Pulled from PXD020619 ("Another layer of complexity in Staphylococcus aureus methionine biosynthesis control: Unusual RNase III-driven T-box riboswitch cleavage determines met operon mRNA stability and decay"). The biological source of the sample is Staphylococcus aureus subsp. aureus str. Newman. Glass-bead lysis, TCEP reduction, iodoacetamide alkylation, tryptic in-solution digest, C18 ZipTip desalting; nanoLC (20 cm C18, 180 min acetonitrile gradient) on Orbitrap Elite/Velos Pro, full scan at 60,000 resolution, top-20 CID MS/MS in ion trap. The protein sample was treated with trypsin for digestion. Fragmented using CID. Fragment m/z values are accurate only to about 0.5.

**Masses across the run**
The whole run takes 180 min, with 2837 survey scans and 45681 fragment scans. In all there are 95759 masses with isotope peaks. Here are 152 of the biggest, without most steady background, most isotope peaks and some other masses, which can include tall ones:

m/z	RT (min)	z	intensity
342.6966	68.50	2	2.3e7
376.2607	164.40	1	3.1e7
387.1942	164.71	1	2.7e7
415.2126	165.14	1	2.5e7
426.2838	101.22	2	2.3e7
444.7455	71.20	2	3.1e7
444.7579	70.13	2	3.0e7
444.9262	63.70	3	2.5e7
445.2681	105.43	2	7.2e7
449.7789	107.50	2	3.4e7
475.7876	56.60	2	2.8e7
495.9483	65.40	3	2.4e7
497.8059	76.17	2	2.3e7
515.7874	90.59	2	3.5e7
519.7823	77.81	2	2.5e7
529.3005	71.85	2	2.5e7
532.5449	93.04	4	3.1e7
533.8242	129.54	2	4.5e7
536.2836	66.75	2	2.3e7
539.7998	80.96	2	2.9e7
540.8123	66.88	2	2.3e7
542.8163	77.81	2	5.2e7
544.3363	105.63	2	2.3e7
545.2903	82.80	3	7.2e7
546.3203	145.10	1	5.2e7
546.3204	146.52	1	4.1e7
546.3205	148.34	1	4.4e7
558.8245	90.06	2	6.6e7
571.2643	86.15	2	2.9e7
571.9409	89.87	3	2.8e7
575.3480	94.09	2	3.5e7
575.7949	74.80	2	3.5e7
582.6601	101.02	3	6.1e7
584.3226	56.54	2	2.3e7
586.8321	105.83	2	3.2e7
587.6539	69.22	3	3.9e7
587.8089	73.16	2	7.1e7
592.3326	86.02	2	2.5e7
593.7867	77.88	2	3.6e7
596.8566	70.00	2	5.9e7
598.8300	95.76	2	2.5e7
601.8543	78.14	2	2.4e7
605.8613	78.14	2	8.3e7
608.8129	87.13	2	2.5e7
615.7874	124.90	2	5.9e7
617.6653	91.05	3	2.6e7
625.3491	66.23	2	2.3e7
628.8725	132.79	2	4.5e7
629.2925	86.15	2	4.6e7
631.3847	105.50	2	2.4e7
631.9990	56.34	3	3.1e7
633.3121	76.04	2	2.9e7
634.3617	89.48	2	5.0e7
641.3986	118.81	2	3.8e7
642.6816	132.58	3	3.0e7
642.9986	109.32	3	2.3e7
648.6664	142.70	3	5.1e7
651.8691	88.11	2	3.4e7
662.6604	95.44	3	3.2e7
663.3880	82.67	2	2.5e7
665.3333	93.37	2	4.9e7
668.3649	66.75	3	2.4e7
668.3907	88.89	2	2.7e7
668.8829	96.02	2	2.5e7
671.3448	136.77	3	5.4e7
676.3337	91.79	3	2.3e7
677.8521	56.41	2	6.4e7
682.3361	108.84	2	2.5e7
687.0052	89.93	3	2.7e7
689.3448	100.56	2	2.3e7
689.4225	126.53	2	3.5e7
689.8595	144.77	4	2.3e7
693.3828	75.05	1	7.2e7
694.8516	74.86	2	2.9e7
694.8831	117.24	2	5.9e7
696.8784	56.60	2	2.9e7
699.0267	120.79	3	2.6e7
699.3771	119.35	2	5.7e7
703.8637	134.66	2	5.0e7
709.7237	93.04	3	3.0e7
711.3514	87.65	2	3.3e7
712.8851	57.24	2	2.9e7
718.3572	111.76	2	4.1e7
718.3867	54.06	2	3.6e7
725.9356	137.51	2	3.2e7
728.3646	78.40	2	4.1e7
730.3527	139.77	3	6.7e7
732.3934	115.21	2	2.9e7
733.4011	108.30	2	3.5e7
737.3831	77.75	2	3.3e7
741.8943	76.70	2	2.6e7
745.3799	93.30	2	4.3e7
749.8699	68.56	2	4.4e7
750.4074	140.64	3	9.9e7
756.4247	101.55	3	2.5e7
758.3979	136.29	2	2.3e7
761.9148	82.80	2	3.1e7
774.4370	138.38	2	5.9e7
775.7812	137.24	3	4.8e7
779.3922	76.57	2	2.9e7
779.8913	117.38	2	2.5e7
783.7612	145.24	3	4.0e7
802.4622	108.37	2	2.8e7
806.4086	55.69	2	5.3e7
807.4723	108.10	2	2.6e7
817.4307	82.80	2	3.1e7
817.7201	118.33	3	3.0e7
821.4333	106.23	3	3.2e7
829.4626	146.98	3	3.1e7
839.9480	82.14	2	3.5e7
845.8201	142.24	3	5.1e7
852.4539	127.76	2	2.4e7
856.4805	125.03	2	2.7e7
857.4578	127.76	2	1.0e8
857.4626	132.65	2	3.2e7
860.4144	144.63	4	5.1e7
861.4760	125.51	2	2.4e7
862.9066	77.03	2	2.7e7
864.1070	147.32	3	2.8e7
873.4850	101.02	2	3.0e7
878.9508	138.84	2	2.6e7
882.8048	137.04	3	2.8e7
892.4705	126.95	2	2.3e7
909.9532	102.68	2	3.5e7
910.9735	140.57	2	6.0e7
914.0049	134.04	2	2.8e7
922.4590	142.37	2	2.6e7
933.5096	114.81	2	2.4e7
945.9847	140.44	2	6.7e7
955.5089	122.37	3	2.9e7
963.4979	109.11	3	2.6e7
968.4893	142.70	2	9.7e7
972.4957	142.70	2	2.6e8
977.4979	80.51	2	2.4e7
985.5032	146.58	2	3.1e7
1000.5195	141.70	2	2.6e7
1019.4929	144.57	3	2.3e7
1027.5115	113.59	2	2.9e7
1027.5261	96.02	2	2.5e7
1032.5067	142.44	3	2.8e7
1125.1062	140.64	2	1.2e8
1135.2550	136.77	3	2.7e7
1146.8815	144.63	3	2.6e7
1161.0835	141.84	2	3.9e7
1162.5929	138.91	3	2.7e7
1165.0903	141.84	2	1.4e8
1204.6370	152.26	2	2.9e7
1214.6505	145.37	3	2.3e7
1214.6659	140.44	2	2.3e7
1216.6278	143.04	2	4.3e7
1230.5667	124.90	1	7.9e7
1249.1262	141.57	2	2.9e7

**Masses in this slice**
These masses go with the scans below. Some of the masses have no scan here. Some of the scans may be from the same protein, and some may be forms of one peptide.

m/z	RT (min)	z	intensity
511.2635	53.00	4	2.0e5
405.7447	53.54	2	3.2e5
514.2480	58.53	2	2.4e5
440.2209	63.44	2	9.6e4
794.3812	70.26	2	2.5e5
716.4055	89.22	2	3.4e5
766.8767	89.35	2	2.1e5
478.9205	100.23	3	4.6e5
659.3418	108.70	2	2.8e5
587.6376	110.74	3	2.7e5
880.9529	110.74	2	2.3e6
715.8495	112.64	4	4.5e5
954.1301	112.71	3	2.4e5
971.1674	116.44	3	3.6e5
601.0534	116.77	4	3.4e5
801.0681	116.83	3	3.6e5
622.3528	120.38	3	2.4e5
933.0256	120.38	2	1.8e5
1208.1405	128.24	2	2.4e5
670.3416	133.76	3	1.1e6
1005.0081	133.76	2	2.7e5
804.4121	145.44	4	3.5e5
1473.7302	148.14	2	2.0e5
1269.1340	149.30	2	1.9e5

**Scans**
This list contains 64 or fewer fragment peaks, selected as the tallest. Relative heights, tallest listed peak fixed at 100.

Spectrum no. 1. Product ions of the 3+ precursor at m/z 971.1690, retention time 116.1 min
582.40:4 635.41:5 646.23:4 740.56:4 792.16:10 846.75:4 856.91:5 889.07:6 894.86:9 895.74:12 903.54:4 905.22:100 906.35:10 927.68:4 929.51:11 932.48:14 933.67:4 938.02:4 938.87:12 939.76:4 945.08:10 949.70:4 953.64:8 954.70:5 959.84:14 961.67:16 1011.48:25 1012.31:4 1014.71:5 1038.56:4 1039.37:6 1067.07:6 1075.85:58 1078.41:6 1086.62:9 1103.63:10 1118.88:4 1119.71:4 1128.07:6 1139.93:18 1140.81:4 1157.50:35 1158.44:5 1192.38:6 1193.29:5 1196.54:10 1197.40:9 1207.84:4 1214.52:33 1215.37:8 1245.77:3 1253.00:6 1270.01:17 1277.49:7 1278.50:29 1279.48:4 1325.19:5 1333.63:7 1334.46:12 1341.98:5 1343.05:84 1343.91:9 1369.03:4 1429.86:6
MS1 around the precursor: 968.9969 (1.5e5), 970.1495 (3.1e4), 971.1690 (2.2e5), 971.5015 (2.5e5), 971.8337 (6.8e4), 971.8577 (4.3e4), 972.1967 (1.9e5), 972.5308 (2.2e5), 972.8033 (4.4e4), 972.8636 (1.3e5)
Ion assignments:
ion	m/z
y16²⁺	905.22
y23²⁺	1343.05
y19²⁺	1075.85
y20²⁺	1157.50
y21²⁺	1214.52
y22²⁺	1278.50
y18²⁺	1011.48
y17²⁺	961.67
y23³⁺	895.74
b9	1103.63
y14²⁺	792.16
b18²⁺	1086.62
y7	740.56
y8	903.54
Rank 1: VQEQNYEVIPETIVK[Label:13C(6)15N(2)]DDYVLSSAQK[Label:13C(6)15N(2)], very high

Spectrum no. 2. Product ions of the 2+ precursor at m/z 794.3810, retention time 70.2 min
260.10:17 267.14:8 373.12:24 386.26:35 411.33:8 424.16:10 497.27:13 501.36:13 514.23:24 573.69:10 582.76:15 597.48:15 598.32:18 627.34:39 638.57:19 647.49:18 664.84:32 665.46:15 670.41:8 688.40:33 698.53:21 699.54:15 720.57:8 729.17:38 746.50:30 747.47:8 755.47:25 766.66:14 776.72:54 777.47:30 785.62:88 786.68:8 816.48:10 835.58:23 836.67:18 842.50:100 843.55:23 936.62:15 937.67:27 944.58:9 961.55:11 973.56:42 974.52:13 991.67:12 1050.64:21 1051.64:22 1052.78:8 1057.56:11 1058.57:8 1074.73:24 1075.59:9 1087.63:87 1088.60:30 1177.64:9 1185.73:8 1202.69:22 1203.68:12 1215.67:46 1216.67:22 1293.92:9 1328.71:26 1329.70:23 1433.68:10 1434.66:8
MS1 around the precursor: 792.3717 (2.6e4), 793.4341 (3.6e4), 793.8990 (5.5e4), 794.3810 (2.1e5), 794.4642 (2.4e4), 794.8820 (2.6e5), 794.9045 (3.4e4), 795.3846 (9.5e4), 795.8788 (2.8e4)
Ion assignments:
ion	m/z
y7	842.50
precursor-H2O²⁺	785.62
y9	1087.63
y10	1215.67
y8	973.56
y5	627.34
y3	386.26
y11²⁺	664.84
y9 iso1	1088.60
b6	746.50
y11	1328.71
y6	755.47
b3	373.12
y4	514.23
y7 iso1	843.55
y11 iso1	1329.70
b10	1202.69
y10 iso1	1216.67
b5-NH3	598.32
b2	260.10
b4	501.36
y8 iso1	974.52
y4-NH3	497.27
b10 iso1	1203.68
b9-NH3	1057.56
b8	961.55
b7-NH3	816.48
b12	1433.68
b9-NH3 iso1	1058.57
b6 iso1	747.47
b12 iso1	1434.66
Rank 1: C[Carbamidomethyl]VLQNMSQLQC[Carbamidomethyl]AK[Label:13C(6)15N(2)], very high

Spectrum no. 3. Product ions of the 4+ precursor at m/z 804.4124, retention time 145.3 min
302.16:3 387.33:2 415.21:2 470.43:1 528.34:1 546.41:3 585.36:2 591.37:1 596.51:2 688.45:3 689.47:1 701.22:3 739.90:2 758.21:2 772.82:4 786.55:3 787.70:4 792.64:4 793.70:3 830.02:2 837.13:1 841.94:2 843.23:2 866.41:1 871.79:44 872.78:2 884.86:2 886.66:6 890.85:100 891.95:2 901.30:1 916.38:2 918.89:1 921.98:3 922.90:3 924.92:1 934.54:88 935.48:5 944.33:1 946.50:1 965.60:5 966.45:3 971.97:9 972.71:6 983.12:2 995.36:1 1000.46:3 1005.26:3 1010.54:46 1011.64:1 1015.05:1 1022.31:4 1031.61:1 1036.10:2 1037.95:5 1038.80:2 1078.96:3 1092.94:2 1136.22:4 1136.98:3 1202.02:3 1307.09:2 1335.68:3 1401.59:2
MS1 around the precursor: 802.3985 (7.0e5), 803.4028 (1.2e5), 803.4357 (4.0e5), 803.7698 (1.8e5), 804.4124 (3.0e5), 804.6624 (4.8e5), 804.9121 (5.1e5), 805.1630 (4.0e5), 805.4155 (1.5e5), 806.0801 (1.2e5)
Ion assignments:
ion	m/z
y24³⁺	890.85
y25³⁺	934.54
y27³⁺	1010.54
y23³⁺	871.79
y26³⁺	971.97
y15²⁺	886.66
y17²⁺	965.60
y18²⁺	1022.31
y20²⁺	1136.22
b5	546.41
y6	688.45
b3	302.16
y16²⁺	921.98
b4	415.21
y6 iso1	689.47
Rank 1: SVDIMGPLMDLLSASVEEK[Label:13C(6)15N(2)]PYNEPGIVHR[Label:13C(6)15N(4)], very high

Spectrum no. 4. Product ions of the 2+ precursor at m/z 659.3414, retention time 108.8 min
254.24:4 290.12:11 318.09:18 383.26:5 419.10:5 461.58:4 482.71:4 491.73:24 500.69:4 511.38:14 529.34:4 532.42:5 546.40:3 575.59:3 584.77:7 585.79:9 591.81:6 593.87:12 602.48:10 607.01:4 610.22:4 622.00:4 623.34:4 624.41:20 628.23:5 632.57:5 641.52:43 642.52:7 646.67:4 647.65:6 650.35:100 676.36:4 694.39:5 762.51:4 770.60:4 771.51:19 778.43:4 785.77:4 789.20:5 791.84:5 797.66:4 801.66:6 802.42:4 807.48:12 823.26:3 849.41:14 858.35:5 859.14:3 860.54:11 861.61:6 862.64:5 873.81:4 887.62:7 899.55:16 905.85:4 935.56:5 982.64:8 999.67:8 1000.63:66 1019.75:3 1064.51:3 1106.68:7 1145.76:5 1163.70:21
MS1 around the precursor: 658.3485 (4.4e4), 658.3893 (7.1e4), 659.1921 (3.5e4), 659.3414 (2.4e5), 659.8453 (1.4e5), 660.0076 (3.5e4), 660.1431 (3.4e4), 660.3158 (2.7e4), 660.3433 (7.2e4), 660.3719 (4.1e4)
Ion assignments:
ion	m/z
precursor-H2O²⁺	650.35
y8	1000.63
b9	1163.70
y5	624.41
y6	771.51
b2	318.09
y7	899.55
y4	511.38
b6	807.48
y9²⁺	593.87
a2	290.12
y8-H2O	982.64
b7	935.56
b5	694.39
y3	383.26
b5-H2O	676.36
y2	254.24
b4-H2O	529.34
b8	1064.51
Rank 1: MWTQFLQEVK[Label:13C(6)15N(2)], very high

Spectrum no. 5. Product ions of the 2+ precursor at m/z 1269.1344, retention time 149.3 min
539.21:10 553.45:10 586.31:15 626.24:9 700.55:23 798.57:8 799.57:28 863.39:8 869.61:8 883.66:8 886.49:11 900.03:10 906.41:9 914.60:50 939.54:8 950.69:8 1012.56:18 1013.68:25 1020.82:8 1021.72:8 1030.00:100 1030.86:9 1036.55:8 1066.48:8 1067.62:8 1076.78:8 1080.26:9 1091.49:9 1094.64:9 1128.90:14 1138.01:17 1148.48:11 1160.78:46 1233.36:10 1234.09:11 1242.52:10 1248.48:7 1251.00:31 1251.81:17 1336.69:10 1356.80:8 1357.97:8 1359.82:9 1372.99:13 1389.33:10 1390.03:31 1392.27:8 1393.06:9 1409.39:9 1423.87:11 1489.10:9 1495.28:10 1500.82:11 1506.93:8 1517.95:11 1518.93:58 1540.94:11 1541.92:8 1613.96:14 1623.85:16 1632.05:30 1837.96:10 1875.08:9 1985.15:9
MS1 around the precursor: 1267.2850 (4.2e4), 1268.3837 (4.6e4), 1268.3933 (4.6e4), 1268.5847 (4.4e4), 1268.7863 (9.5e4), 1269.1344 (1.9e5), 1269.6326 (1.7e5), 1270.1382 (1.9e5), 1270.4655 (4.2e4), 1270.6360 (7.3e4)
Ion assignments:
ion	m/z
y18²⁺	1030.00
y13	1518.93
y8	914.60
y10	1160.78
y12	1390.03
y14	1632.05
y7	799.57
y9	1013.68
y6	700.55
b14	1623.85
y14-H2O	1613.96
b10	1148.48
b16	1837.96
y5	553.45
b8	906.41
y16	1875.08
y19²⁺	1094.64
b17	1985.15
Rank 1: VYSEPSNEIEQTFVDVFGEVLK[Label:13C(6)15N(2)], very high

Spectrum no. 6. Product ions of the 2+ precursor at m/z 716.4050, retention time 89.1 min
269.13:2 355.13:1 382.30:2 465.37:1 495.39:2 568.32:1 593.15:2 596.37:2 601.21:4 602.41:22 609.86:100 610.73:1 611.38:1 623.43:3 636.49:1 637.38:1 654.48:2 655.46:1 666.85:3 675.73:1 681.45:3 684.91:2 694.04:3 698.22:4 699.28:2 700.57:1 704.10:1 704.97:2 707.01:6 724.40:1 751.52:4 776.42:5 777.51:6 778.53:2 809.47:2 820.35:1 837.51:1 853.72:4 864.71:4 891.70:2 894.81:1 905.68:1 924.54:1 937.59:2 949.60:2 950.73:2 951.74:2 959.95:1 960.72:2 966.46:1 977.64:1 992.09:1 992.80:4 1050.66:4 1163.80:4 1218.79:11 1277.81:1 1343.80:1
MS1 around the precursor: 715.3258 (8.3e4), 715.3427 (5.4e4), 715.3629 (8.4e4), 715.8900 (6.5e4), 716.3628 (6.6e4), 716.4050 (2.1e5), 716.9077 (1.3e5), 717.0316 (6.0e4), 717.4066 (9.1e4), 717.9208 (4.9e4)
Ion assignments:
ion	m/z
y10²⁺	609.86
y10	1218.79
b10	1163.80
y6	751.52
b9	1050.66
y8	992.80
y7	864.71
y5	623.43
b6	681.45
y4	495.39
b8	937.59
b11	1277.81
Rank 1: VNPEQLQQLINK[Label:13C(6)15N(2)], very high

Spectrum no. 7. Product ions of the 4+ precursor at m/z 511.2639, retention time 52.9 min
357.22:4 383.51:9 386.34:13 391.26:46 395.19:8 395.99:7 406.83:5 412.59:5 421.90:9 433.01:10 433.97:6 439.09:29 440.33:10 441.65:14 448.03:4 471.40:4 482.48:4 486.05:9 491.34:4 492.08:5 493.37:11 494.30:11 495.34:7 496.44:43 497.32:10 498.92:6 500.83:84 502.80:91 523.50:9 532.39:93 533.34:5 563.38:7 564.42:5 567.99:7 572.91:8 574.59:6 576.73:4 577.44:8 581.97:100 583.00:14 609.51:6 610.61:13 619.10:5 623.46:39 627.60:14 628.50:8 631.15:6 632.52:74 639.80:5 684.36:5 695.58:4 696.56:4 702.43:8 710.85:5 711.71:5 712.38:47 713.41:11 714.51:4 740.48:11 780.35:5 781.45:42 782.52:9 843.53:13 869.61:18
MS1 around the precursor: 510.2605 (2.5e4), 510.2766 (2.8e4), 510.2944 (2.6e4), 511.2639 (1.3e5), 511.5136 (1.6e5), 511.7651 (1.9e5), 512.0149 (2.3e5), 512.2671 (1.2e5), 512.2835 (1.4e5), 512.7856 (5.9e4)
Ion assignments: no assignments
Rank 1: none found

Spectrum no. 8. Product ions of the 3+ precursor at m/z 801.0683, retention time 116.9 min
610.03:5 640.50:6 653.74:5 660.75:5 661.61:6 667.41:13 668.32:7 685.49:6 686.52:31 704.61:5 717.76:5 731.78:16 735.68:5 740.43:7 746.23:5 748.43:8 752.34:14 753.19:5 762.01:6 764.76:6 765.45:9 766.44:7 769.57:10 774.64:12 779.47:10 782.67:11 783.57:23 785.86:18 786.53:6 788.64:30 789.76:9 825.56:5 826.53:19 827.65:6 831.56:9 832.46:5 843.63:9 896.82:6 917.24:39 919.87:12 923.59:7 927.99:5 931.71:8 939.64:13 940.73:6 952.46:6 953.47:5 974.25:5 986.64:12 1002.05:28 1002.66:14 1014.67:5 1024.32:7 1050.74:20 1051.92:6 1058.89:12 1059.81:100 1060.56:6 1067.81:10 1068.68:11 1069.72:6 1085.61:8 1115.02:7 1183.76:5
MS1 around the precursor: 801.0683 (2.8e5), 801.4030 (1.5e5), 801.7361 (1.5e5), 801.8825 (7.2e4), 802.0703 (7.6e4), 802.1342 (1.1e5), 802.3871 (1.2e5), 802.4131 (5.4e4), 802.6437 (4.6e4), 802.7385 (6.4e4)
Ion assignments:
ion	m/z
y19²⁺	1059.81
y16²⁺	917.24
b13²⁺	788.64
y18²⁺	1002.05
y19-H2O²⁺ or y10-H2O	1050.74
y8	826.53
y14²⁺	785.86
b12²⁺	731.78
b11²⁺	667.41
y9	939.64
y10	1068.68
y7	769.57
b19²⁺	1067.81
b13-H2O²⁺	779.47
b7	831.56
y15²⁺	843.63
y10 iso1	1069.72
y8 iso1	827.65
y6	640.50
y9 iso1	940.73
y11	1183.76
b10²⁺	610.03
b7 iso1	832.46
y13²⁺	704.61
Rank 1: FK[Label:13C(6)15N(2)]DGIFDYSHDELGETIASIK[Label:13C(6)15N(2)], very high

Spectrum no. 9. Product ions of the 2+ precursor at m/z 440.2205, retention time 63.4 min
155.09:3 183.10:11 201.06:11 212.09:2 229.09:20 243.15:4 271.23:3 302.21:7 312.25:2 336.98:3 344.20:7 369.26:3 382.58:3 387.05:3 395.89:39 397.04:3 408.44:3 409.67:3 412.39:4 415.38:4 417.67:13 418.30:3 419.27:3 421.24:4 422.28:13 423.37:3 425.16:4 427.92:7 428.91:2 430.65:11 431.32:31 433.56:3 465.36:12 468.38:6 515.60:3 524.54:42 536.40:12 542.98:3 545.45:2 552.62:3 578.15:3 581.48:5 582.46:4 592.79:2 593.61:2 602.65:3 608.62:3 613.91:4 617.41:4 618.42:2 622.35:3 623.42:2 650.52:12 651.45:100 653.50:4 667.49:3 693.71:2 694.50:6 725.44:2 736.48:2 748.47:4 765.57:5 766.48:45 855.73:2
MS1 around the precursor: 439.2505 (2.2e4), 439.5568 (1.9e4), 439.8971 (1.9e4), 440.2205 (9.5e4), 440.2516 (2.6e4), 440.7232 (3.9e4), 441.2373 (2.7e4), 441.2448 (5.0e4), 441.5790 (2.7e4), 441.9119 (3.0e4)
Ion assignments:
ion	m/z
y5	651.45
y6	766.48
precursor-H2O²⁺	431.32
b2	229.09
y3	465.36
y4	536.40
a2	201.06
y2	302.21
b3	344.20
y6-H2O	748.47
b4	415.38
b6	725.44
Rank 1: LDDAYFK[Label:13C(6)15N(2)], very high

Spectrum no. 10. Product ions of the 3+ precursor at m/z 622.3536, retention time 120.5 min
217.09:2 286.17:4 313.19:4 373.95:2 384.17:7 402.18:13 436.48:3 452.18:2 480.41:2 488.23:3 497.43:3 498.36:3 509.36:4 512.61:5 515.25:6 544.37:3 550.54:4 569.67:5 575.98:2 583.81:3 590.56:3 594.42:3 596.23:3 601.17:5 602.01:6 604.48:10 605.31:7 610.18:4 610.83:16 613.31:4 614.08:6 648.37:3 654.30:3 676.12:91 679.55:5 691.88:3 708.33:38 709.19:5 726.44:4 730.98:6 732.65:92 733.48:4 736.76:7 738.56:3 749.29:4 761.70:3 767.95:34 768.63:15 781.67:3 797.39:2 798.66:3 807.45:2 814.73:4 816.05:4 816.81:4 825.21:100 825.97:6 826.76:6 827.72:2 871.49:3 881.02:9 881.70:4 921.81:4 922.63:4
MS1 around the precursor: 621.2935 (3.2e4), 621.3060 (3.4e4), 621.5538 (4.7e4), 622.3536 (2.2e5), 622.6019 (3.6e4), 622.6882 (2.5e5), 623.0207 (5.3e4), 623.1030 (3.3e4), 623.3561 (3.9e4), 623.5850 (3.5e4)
Ion assignments:
ion	m/z
y14²⁺	825.21
y12²⁺	732.65
y11²⁺	676.12
y13²⁺	767.95
y10-NH3²⁺ or y10-H2O²⁺	610.83
b4	402.18
b5	515.25
y2	286.17
y5	648.37
b2	217.09
Rank 1: DTNAIIVYTLIK[Label:13C(6)15N(2)]PEMK[Label:13C(6)15N(2)], very high

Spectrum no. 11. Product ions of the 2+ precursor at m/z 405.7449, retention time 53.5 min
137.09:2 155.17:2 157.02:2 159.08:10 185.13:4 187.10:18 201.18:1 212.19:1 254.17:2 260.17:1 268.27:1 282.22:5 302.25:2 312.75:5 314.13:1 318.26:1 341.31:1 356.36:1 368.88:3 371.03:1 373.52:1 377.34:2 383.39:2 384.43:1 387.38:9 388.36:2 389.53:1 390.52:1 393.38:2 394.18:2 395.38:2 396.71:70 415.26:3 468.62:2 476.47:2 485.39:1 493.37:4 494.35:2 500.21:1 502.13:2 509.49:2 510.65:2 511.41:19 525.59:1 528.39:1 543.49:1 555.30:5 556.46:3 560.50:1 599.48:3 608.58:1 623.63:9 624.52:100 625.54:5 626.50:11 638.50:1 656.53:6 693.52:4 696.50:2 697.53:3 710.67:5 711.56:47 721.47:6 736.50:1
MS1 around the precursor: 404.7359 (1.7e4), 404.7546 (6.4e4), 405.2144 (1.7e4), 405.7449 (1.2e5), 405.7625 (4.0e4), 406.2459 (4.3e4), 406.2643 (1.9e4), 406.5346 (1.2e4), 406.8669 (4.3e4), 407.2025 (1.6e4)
Ion assignments:
ion	m/z
y5	624.52
precursor-H2O²⁺	396.71
y6	711.56
y4	511.41
b2	187.10
a4	387.38
b6	656.53
b3-H2O	282.22
y5 iso1	625.54
y6-H2O	693.52
y4-H2O	493.37
b4	415.26
y1	155.17
Rank 1: VSLDQIK[Label:13C(6)15N(2)], very high

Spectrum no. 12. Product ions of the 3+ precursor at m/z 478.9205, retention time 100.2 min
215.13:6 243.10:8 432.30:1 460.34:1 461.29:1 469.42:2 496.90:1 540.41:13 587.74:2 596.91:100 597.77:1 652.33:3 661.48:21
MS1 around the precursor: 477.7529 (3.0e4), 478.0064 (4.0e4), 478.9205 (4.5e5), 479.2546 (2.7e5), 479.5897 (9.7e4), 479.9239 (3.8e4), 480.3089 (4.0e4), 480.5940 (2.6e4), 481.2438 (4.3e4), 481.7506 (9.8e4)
Ion assignments:
ion	m/z
y10²⁺	596.91
y11²⁺	661.48
y9²⁺	540.41
b2	243.10
a2	215.13
y11-H2O²⁺	652.33
b8²⁺	469.42
Rank 1: IELSEVEHALER[Label:13C(6)15N(4)], very high

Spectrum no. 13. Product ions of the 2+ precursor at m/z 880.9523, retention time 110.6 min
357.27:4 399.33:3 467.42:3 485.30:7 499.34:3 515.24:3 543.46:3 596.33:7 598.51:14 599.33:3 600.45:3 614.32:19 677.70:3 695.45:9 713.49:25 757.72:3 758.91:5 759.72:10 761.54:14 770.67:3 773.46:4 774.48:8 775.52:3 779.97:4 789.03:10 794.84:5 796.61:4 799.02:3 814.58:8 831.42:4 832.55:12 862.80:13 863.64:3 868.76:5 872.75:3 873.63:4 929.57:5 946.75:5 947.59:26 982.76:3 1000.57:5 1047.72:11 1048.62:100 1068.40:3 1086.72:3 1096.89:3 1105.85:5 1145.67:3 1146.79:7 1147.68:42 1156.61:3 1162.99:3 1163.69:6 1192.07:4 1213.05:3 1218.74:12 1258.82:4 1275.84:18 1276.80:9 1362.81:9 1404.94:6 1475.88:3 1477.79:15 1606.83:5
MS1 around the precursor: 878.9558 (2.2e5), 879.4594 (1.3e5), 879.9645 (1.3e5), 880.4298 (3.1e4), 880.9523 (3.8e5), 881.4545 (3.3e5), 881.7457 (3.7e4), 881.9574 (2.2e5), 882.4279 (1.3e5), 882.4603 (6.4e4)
Ion assignments:
ion	m/z
y9	1048.62
y10	1147.68
y8	947.59
b8	713.49
b7	614.32
y12	1275.84
y14	1477.79
y5	598.51
y6	761.54
y11	1218.74
y7	832.55
y15²⁺	789.03
y13	1362.81
b8-H2O	695.45
b13	1276.80
b9 or y7-H2O	814.58
y4	485.30
b7-H2O	596.33
b12	1163.69
b14	1404.94
b16	1606.83
b11	1000.57
b9-H2O	796.61
y3	357.27
b12-H2O	1145.67
b15	1475.88
y4-H2O	467.42
y5 iso1	599.33
b6	543.46
b4	399.33
Rank 1: ALVDSGAVTDAYIQAMK[Label:13C(6)15N(2)], very high

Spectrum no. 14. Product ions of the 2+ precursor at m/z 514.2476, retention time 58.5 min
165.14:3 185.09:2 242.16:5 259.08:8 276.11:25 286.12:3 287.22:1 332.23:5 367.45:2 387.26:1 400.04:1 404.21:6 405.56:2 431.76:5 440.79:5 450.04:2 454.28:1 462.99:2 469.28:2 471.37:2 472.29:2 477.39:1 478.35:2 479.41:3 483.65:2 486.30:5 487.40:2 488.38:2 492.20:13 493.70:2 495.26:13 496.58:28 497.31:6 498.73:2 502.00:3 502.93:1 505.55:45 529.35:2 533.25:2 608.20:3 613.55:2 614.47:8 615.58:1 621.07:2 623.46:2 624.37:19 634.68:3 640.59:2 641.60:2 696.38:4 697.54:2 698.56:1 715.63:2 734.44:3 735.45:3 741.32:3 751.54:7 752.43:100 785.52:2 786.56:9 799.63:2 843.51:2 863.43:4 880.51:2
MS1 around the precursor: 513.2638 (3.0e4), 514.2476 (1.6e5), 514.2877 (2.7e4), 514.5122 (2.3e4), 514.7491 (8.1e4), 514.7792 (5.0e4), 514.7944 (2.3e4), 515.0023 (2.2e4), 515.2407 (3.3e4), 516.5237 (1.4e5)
Ion assignments:
ion	m/z
y5	752.43
precursor-H2O²⁺	505.55
b2	276.11
y4	624.37
y3	495.26
b2-NH3	259.08
b3	404.21
y6²⁺	440.79
y2	332.23
y6-NH3	863.43
b5	696.38
y5-NH3	735.45
y5-H2O	734.44
b5 iso1	697.54
Rank 1: FQQEYFR[Label:13C(6)15N(4)], very high

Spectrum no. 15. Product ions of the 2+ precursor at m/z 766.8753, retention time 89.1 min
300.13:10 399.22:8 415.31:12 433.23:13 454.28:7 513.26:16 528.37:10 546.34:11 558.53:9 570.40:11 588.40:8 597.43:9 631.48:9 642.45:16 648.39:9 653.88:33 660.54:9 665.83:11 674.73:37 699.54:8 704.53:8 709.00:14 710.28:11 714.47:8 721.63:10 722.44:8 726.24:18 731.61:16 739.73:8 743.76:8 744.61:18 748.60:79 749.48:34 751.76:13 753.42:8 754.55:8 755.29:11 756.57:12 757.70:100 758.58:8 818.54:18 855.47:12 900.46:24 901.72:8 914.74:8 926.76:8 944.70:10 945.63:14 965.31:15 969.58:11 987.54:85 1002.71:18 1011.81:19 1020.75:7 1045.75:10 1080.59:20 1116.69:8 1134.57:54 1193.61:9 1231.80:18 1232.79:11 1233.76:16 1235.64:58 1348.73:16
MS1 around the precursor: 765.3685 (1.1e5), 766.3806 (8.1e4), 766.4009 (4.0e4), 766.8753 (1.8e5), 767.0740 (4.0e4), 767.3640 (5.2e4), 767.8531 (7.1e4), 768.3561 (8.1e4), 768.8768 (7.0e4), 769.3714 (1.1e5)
Ion assignments:
ion	m/z
precursor-H2O²⁺	757.70
y8	987.54
y10	1235.64
y9	1134.57
y11²⁺	674.73
y7	900.46
y5	642.45
b11	1233.76
y11 or b12	1348.73
y4	513.26
b5	546.34
b5-H2O	528.37
y2	300.13
y6-NH3	754.55
y6-H2O	753.42
b9	1020.75
Rank 1: IAITFSEEENVDR[Label:13C(6)15N(4)], very high

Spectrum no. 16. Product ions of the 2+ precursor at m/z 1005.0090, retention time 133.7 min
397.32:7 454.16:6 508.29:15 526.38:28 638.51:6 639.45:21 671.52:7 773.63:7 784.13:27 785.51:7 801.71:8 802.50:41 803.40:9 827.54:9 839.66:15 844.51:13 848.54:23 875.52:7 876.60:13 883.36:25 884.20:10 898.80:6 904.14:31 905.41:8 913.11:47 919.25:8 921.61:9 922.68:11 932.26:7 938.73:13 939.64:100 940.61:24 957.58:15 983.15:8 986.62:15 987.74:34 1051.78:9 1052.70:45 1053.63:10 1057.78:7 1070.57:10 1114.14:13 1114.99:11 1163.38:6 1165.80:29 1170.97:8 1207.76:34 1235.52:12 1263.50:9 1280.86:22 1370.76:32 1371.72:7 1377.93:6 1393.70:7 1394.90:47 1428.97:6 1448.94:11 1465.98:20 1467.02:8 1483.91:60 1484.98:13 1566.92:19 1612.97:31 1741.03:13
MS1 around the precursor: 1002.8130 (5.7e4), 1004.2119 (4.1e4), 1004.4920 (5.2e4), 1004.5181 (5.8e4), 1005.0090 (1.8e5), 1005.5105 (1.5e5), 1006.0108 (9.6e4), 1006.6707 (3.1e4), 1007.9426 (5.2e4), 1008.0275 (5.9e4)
Ion assignments:
ion	m/z
y7	939.64
b13	1483.91
y15²⁺	913.11
y11	1394.90
y8	1052.70
y6	802.50
b11	1207.76
b12	1370.76
b14	1612.97
y15-H2O²⁺	904.14
y9	1165.80
y4 or b5-H2O	526.38
y13²⁺	784.13
y14²⁺	848.54
y10	1280.86
y5	639.45
y12	1465.98
y13	1566.92
y14-H2O²⁺	839.66
b9	957.58
b13 iso1	1484.98
b15	1741.03
b8	844.51
y12-NH3	1448.94
y7-NH3	922.68
b10	1070.57
y6 iso1	803.40
b8-NH3	827.54
y7-H2O	921.61
y12 iso1	1467.02
y3	397.32
b12 iso1	1371.72
y6-NH3	785.51
y11-NH3	1377.93
Rank 1: AIEETANDIIHYIEQNK[Label:13C(6)15N(2)], very high

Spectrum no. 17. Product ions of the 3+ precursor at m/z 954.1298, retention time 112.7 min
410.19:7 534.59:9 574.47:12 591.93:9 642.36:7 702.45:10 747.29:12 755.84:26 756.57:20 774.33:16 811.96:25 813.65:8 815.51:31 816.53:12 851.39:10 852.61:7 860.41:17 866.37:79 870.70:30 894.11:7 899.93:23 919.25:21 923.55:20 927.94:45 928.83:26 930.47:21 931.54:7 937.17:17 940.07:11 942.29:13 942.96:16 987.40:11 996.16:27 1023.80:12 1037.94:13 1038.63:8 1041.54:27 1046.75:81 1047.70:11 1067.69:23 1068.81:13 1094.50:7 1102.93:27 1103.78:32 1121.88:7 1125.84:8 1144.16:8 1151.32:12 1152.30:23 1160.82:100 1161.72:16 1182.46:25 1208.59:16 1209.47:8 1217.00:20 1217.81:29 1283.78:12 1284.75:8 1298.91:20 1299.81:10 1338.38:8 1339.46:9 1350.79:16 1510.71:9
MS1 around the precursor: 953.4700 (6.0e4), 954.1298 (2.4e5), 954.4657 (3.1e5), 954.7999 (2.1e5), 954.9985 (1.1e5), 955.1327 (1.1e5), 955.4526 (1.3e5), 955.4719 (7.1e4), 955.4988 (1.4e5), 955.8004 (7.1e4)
Ion assignments:
ion	m/z
y19²⁺	1160.82
y17²⁺	1046.75
y21³⁺	866.37
y15²⁺	927.94
y6	815.51
y14²⁺	870.70
y18²⁺	1102.93
y16²⁺	996.16
y12²⁺	755.84
y9	1182.46
y22³⁺	899.93
y8	1067.69
y7	930.47
y21²⁺	1298.91
y20²⁺	1217.00
y19³⁺	774.33
b11	1350.79
y8 iso1	1068.81
y4	574.47
b17²⁺	1023.80
y10	1283.78
y6 iso1	816.53
y5	702.45
y8²⁺	534.59
y12	1510.71
y9²⁺	591.93
y10 iso1	1284.75
b19²⁺	1144.16
y13²⁺	813.65
y10²⁺	642.36
y7 iso1	931.54
Rank 1: YTYIDITK[Label:13C(6)15N(2)]DNDNLTDHDLQFIER[Label:13C(6)15N(4)], very high

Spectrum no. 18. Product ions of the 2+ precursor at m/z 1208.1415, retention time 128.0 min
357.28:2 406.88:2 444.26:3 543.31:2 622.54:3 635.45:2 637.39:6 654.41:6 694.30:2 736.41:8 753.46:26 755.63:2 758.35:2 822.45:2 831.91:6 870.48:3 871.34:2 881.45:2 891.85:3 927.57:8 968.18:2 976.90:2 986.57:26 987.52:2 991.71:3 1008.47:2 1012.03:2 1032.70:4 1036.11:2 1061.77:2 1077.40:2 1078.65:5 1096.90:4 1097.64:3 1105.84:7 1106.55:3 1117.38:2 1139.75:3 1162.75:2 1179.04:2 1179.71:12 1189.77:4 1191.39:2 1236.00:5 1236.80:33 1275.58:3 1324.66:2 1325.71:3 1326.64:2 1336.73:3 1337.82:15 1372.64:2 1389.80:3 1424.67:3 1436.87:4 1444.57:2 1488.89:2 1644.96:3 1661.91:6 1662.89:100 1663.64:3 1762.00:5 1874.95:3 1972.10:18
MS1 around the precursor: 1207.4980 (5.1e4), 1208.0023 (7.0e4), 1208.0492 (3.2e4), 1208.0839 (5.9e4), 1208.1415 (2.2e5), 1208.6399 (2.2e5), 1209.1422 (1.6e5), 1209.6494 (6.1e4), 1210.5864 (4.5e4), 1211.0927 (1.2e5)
Ion assignments:
ion	m/z
y15	1662.89
y11	1236.80
y18²⁺	986.57
b7	753.46
y18	1972.10
y12	1337.82
b11	1179.71
b7-NH3	736.41
y8	927.57
b6-NH3	637.39
y15²⁺	831.91
b6	654.41
b10	1078.65
y16	1762.00
y13	1436.87
y15-H2O	1644.96
y7	870.48
b4	444.26
y10	1139.75
y17	1874.95
a8	822.45
b10-NH3	1061.77
y16²⁺	881.45
b14	1488.89
b11-NH3	1162.75
Rank 1: VMNVPIVPEVTPPDGLYDINPK[Label:13C(6)15N(2)], very high

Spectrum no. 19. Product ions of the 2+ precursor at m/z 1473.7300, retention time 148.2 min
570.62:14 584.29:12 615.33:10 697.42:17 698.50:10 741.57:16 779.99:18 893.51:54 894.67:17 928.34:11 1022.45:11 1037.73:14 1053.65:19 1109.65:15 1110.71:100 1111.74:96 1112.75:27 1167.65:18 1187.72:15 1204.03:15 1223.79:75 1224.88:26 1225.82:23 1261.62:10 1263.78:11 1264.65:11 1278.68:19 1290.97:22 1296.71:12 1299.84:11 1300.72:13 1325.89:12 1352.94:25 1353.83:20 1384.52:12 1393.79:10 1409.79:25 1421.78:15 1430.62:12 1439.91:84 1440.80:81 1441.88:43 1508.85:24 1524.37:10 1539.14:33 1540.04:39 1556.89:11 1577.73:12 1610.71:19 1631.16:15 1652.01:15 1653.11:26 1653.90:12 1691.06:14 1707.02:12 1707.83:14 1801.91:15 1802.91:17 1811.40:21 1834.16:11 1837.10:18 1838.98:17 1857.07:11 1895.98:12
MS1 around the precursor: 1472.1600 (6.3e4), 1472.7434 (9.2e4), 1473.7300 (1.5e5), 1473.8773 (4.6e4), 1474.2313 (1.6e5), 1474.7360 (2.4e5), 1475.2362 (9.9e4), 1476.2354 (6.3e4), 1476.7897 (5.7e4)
Ion assignments:
ion	m/z
y10	1110.71
y13	1439.91
y13 iso1	1440.80
y11	1223.79
y8	893.51
y14 iso1	1540.04
y14	1539.14
y11 iso1	1224.88
y12	1352.94
y12 iso1	1353.83
y9	1053.65
b10-NH3	1278.68
y20²⁺	1167.65
b15	1837.10
y8 iso1	894.67
y6	697.42
y13-H2O	1421.78
y15	1652.01
b8	1037.73
b14-NH3 iso1	1707.83
b14-NH3	1707.02
y5	584.29
b13-NH3	1577.73
Rank 1: IQEELNYFEEIVSEIGC[Carbamidomethyl]PVIDVSQK[Label:13C(6)15N(2)], very high

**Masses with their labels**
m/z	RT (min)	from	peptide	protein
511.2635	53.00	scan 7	unlabelled	-
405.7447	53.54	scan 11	VSLDQIK[Label:13C(6)15N(2)]	Aldo/keto reductase family protein (A0A0H3K8Q3)
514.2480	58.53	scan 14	FQQEYFR[Label:13C(6)15N(4)]	Putative long chain fatty acid-CoA ligase VraA (A0A0H3K687)
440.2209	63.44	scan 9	LDDAYFK[Label:13C(6)15N(2)]	NWMN_1466 (or a close relative)
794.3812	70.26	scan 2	C[Carbamidomethyl]VLQNMSQLQC[Carbamidomethyl]AK[Label:13C(6)15N(2)]	Putative long chain fatty acid-CoA ligase VraA (A0A0H3K687)
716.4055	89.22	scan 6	VNPEQLQQLINK[Label:13C(6)15N(2)]	Putative long chain fatty acid-CoA ligase VraA (A0A0H3K687)
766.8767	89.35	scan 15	IAITFSEEENVDR[Label:13C(6)15N(4)]	mtlF
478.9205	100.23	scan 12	IELSEVEHALER[Label:13C(6)15N(4)]	Putative long chain fatty acid-CoA ligase VraA (A0A0H3K687)
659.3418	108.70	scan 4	MWTQFLQEVK[Label:13C(6)15N(2)]	Putative long chain fatty acid-CoA ligase VraA (A0A0H3K687)
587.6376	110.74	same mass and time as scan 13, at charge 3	ALVDSGAVTDAYIQAMK[Label:13C(6)15N(2)]	mtlF
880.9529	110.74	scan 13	ALVDSGAVTDAYIQAMK[Label:13C(6)15N(2)]	mtlF
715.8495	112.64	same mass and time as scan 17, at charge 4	YTYIDITK[Label:13C(6)15N(2)]DNDNLTDHDLQFIER[Label:13C(6)15N(4)]	Disulfide oxidoreductase (A0A0H3KBR1)
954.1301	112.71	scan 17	YTYIDITK[Label:13C(6)15N(2)]DNDNLTDHDLQFIER[Label:13C(6)15N(4)]	Disulfide oxidoreductase (A0A0H3KBR1)
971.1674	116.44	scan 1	VQEQNYEVIPETIVK[Label:13C(6)15N(2)]DDYVLSSAQK[Label:13C(6)15N(2)]	Putative long chain fatty acid-CoA ligase VraA (A0A0H3K687)
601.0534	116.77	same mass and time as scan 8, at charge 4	FK[Label:13C(6)15N(2)]DGIFDYSHDELGETIASIK[Label:13C(6)15N(2)]	Aldo/keto reductase family protein (A0A0H3K8Q3)
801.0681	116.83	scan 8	FK[Label:13C(6)15N(2)]DGIFDYSHDELGETIASIK[Label:13C(6)15N(2)]	Aldo/keto reductase family protein (A0A0H3K8Q3)
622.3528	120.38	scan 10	DTNAIIVYTLIK[Label:13C(6)15N(2)]PEMK[Label:13C(6)15N(2)]	NWMN_1466 (or a close relative)
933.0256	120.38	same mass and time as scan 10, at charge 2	DTNAIIVYTLIK[Label:13C(6)15N(2)]PEMK[Label:13C(6)15N(2)]	NWMN_1466 (or a close relative)
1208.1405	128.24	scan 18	VMNVPIVPEVTPPDGLYDINPK[Label:13C(6)15N(2)]	NWMN_1466
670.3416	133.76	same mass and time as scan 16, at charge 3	AIEETANDIIHYIEQNK[Label:13C(6)15N(2)]	NWMN_1466 (or a close relative)
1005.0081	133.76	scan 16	AIEETANDIIHYIEQNK[Label:13C(6)15N(2)]	NWMN_1466 (or a close relative)
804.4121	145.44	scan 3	SVDIMGPLMDLLSASVEEK[Label:13C(6)15N(2)]PYNEPGIVHR[Label:13C(6)15N(4)]	NWMN_1466 (or a close relative)
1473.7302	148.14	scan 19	IQEELNYFEEIVSEIGC[Carbamidomethyl]PVIDVSQK[Label:13C(6)15N(2)]	NWMN_1466 (or a close relative)
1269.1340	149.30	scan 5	VYSEPSNEIEQTFVDVFGEVLK[Label:13C(6)15N(2)]	Putative long chain fatty acid-CoA ligase VraA (A0A0H3K687)

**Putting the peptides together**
- Scans 1, 2, 4, 5, 6, 12 and 14: 7 peptides of Putative long chain fatty acid-CoA ligase VraA (NWMN_0123, A0A0H3K687). These scans cover residues 6-12, 283-295, 809-820, 978-1002, 1279-1288, 1660-1671 and 1930-1951 of its 2389 residues.
- Scans 3, 9, 10, 16, 18 and 19: 6 peptides of Putative pyruvate, phosphate dikinase regulatory protein (NWMN_1466, A6QHA6). These scans cover residues 58-73, 87-122, 171-192 and 229-270 of its 272 residues. 5 of the peptides could also come from a close relative.
- Scans 8 and 11: 2 peptides of Aldo/keto reductase family protein (NWMN_1408, A0A0H3K8Q3). These scans cover residues 216-236 and 280-286 of its 302 residues.
- Scans 13 and 15: 2 peptides of Mannitol-specific phosphotransferase enzyme IIA component (mtlF, P0A0D7). These scans cover residues 29-45 and 113-125 of its 144 residues.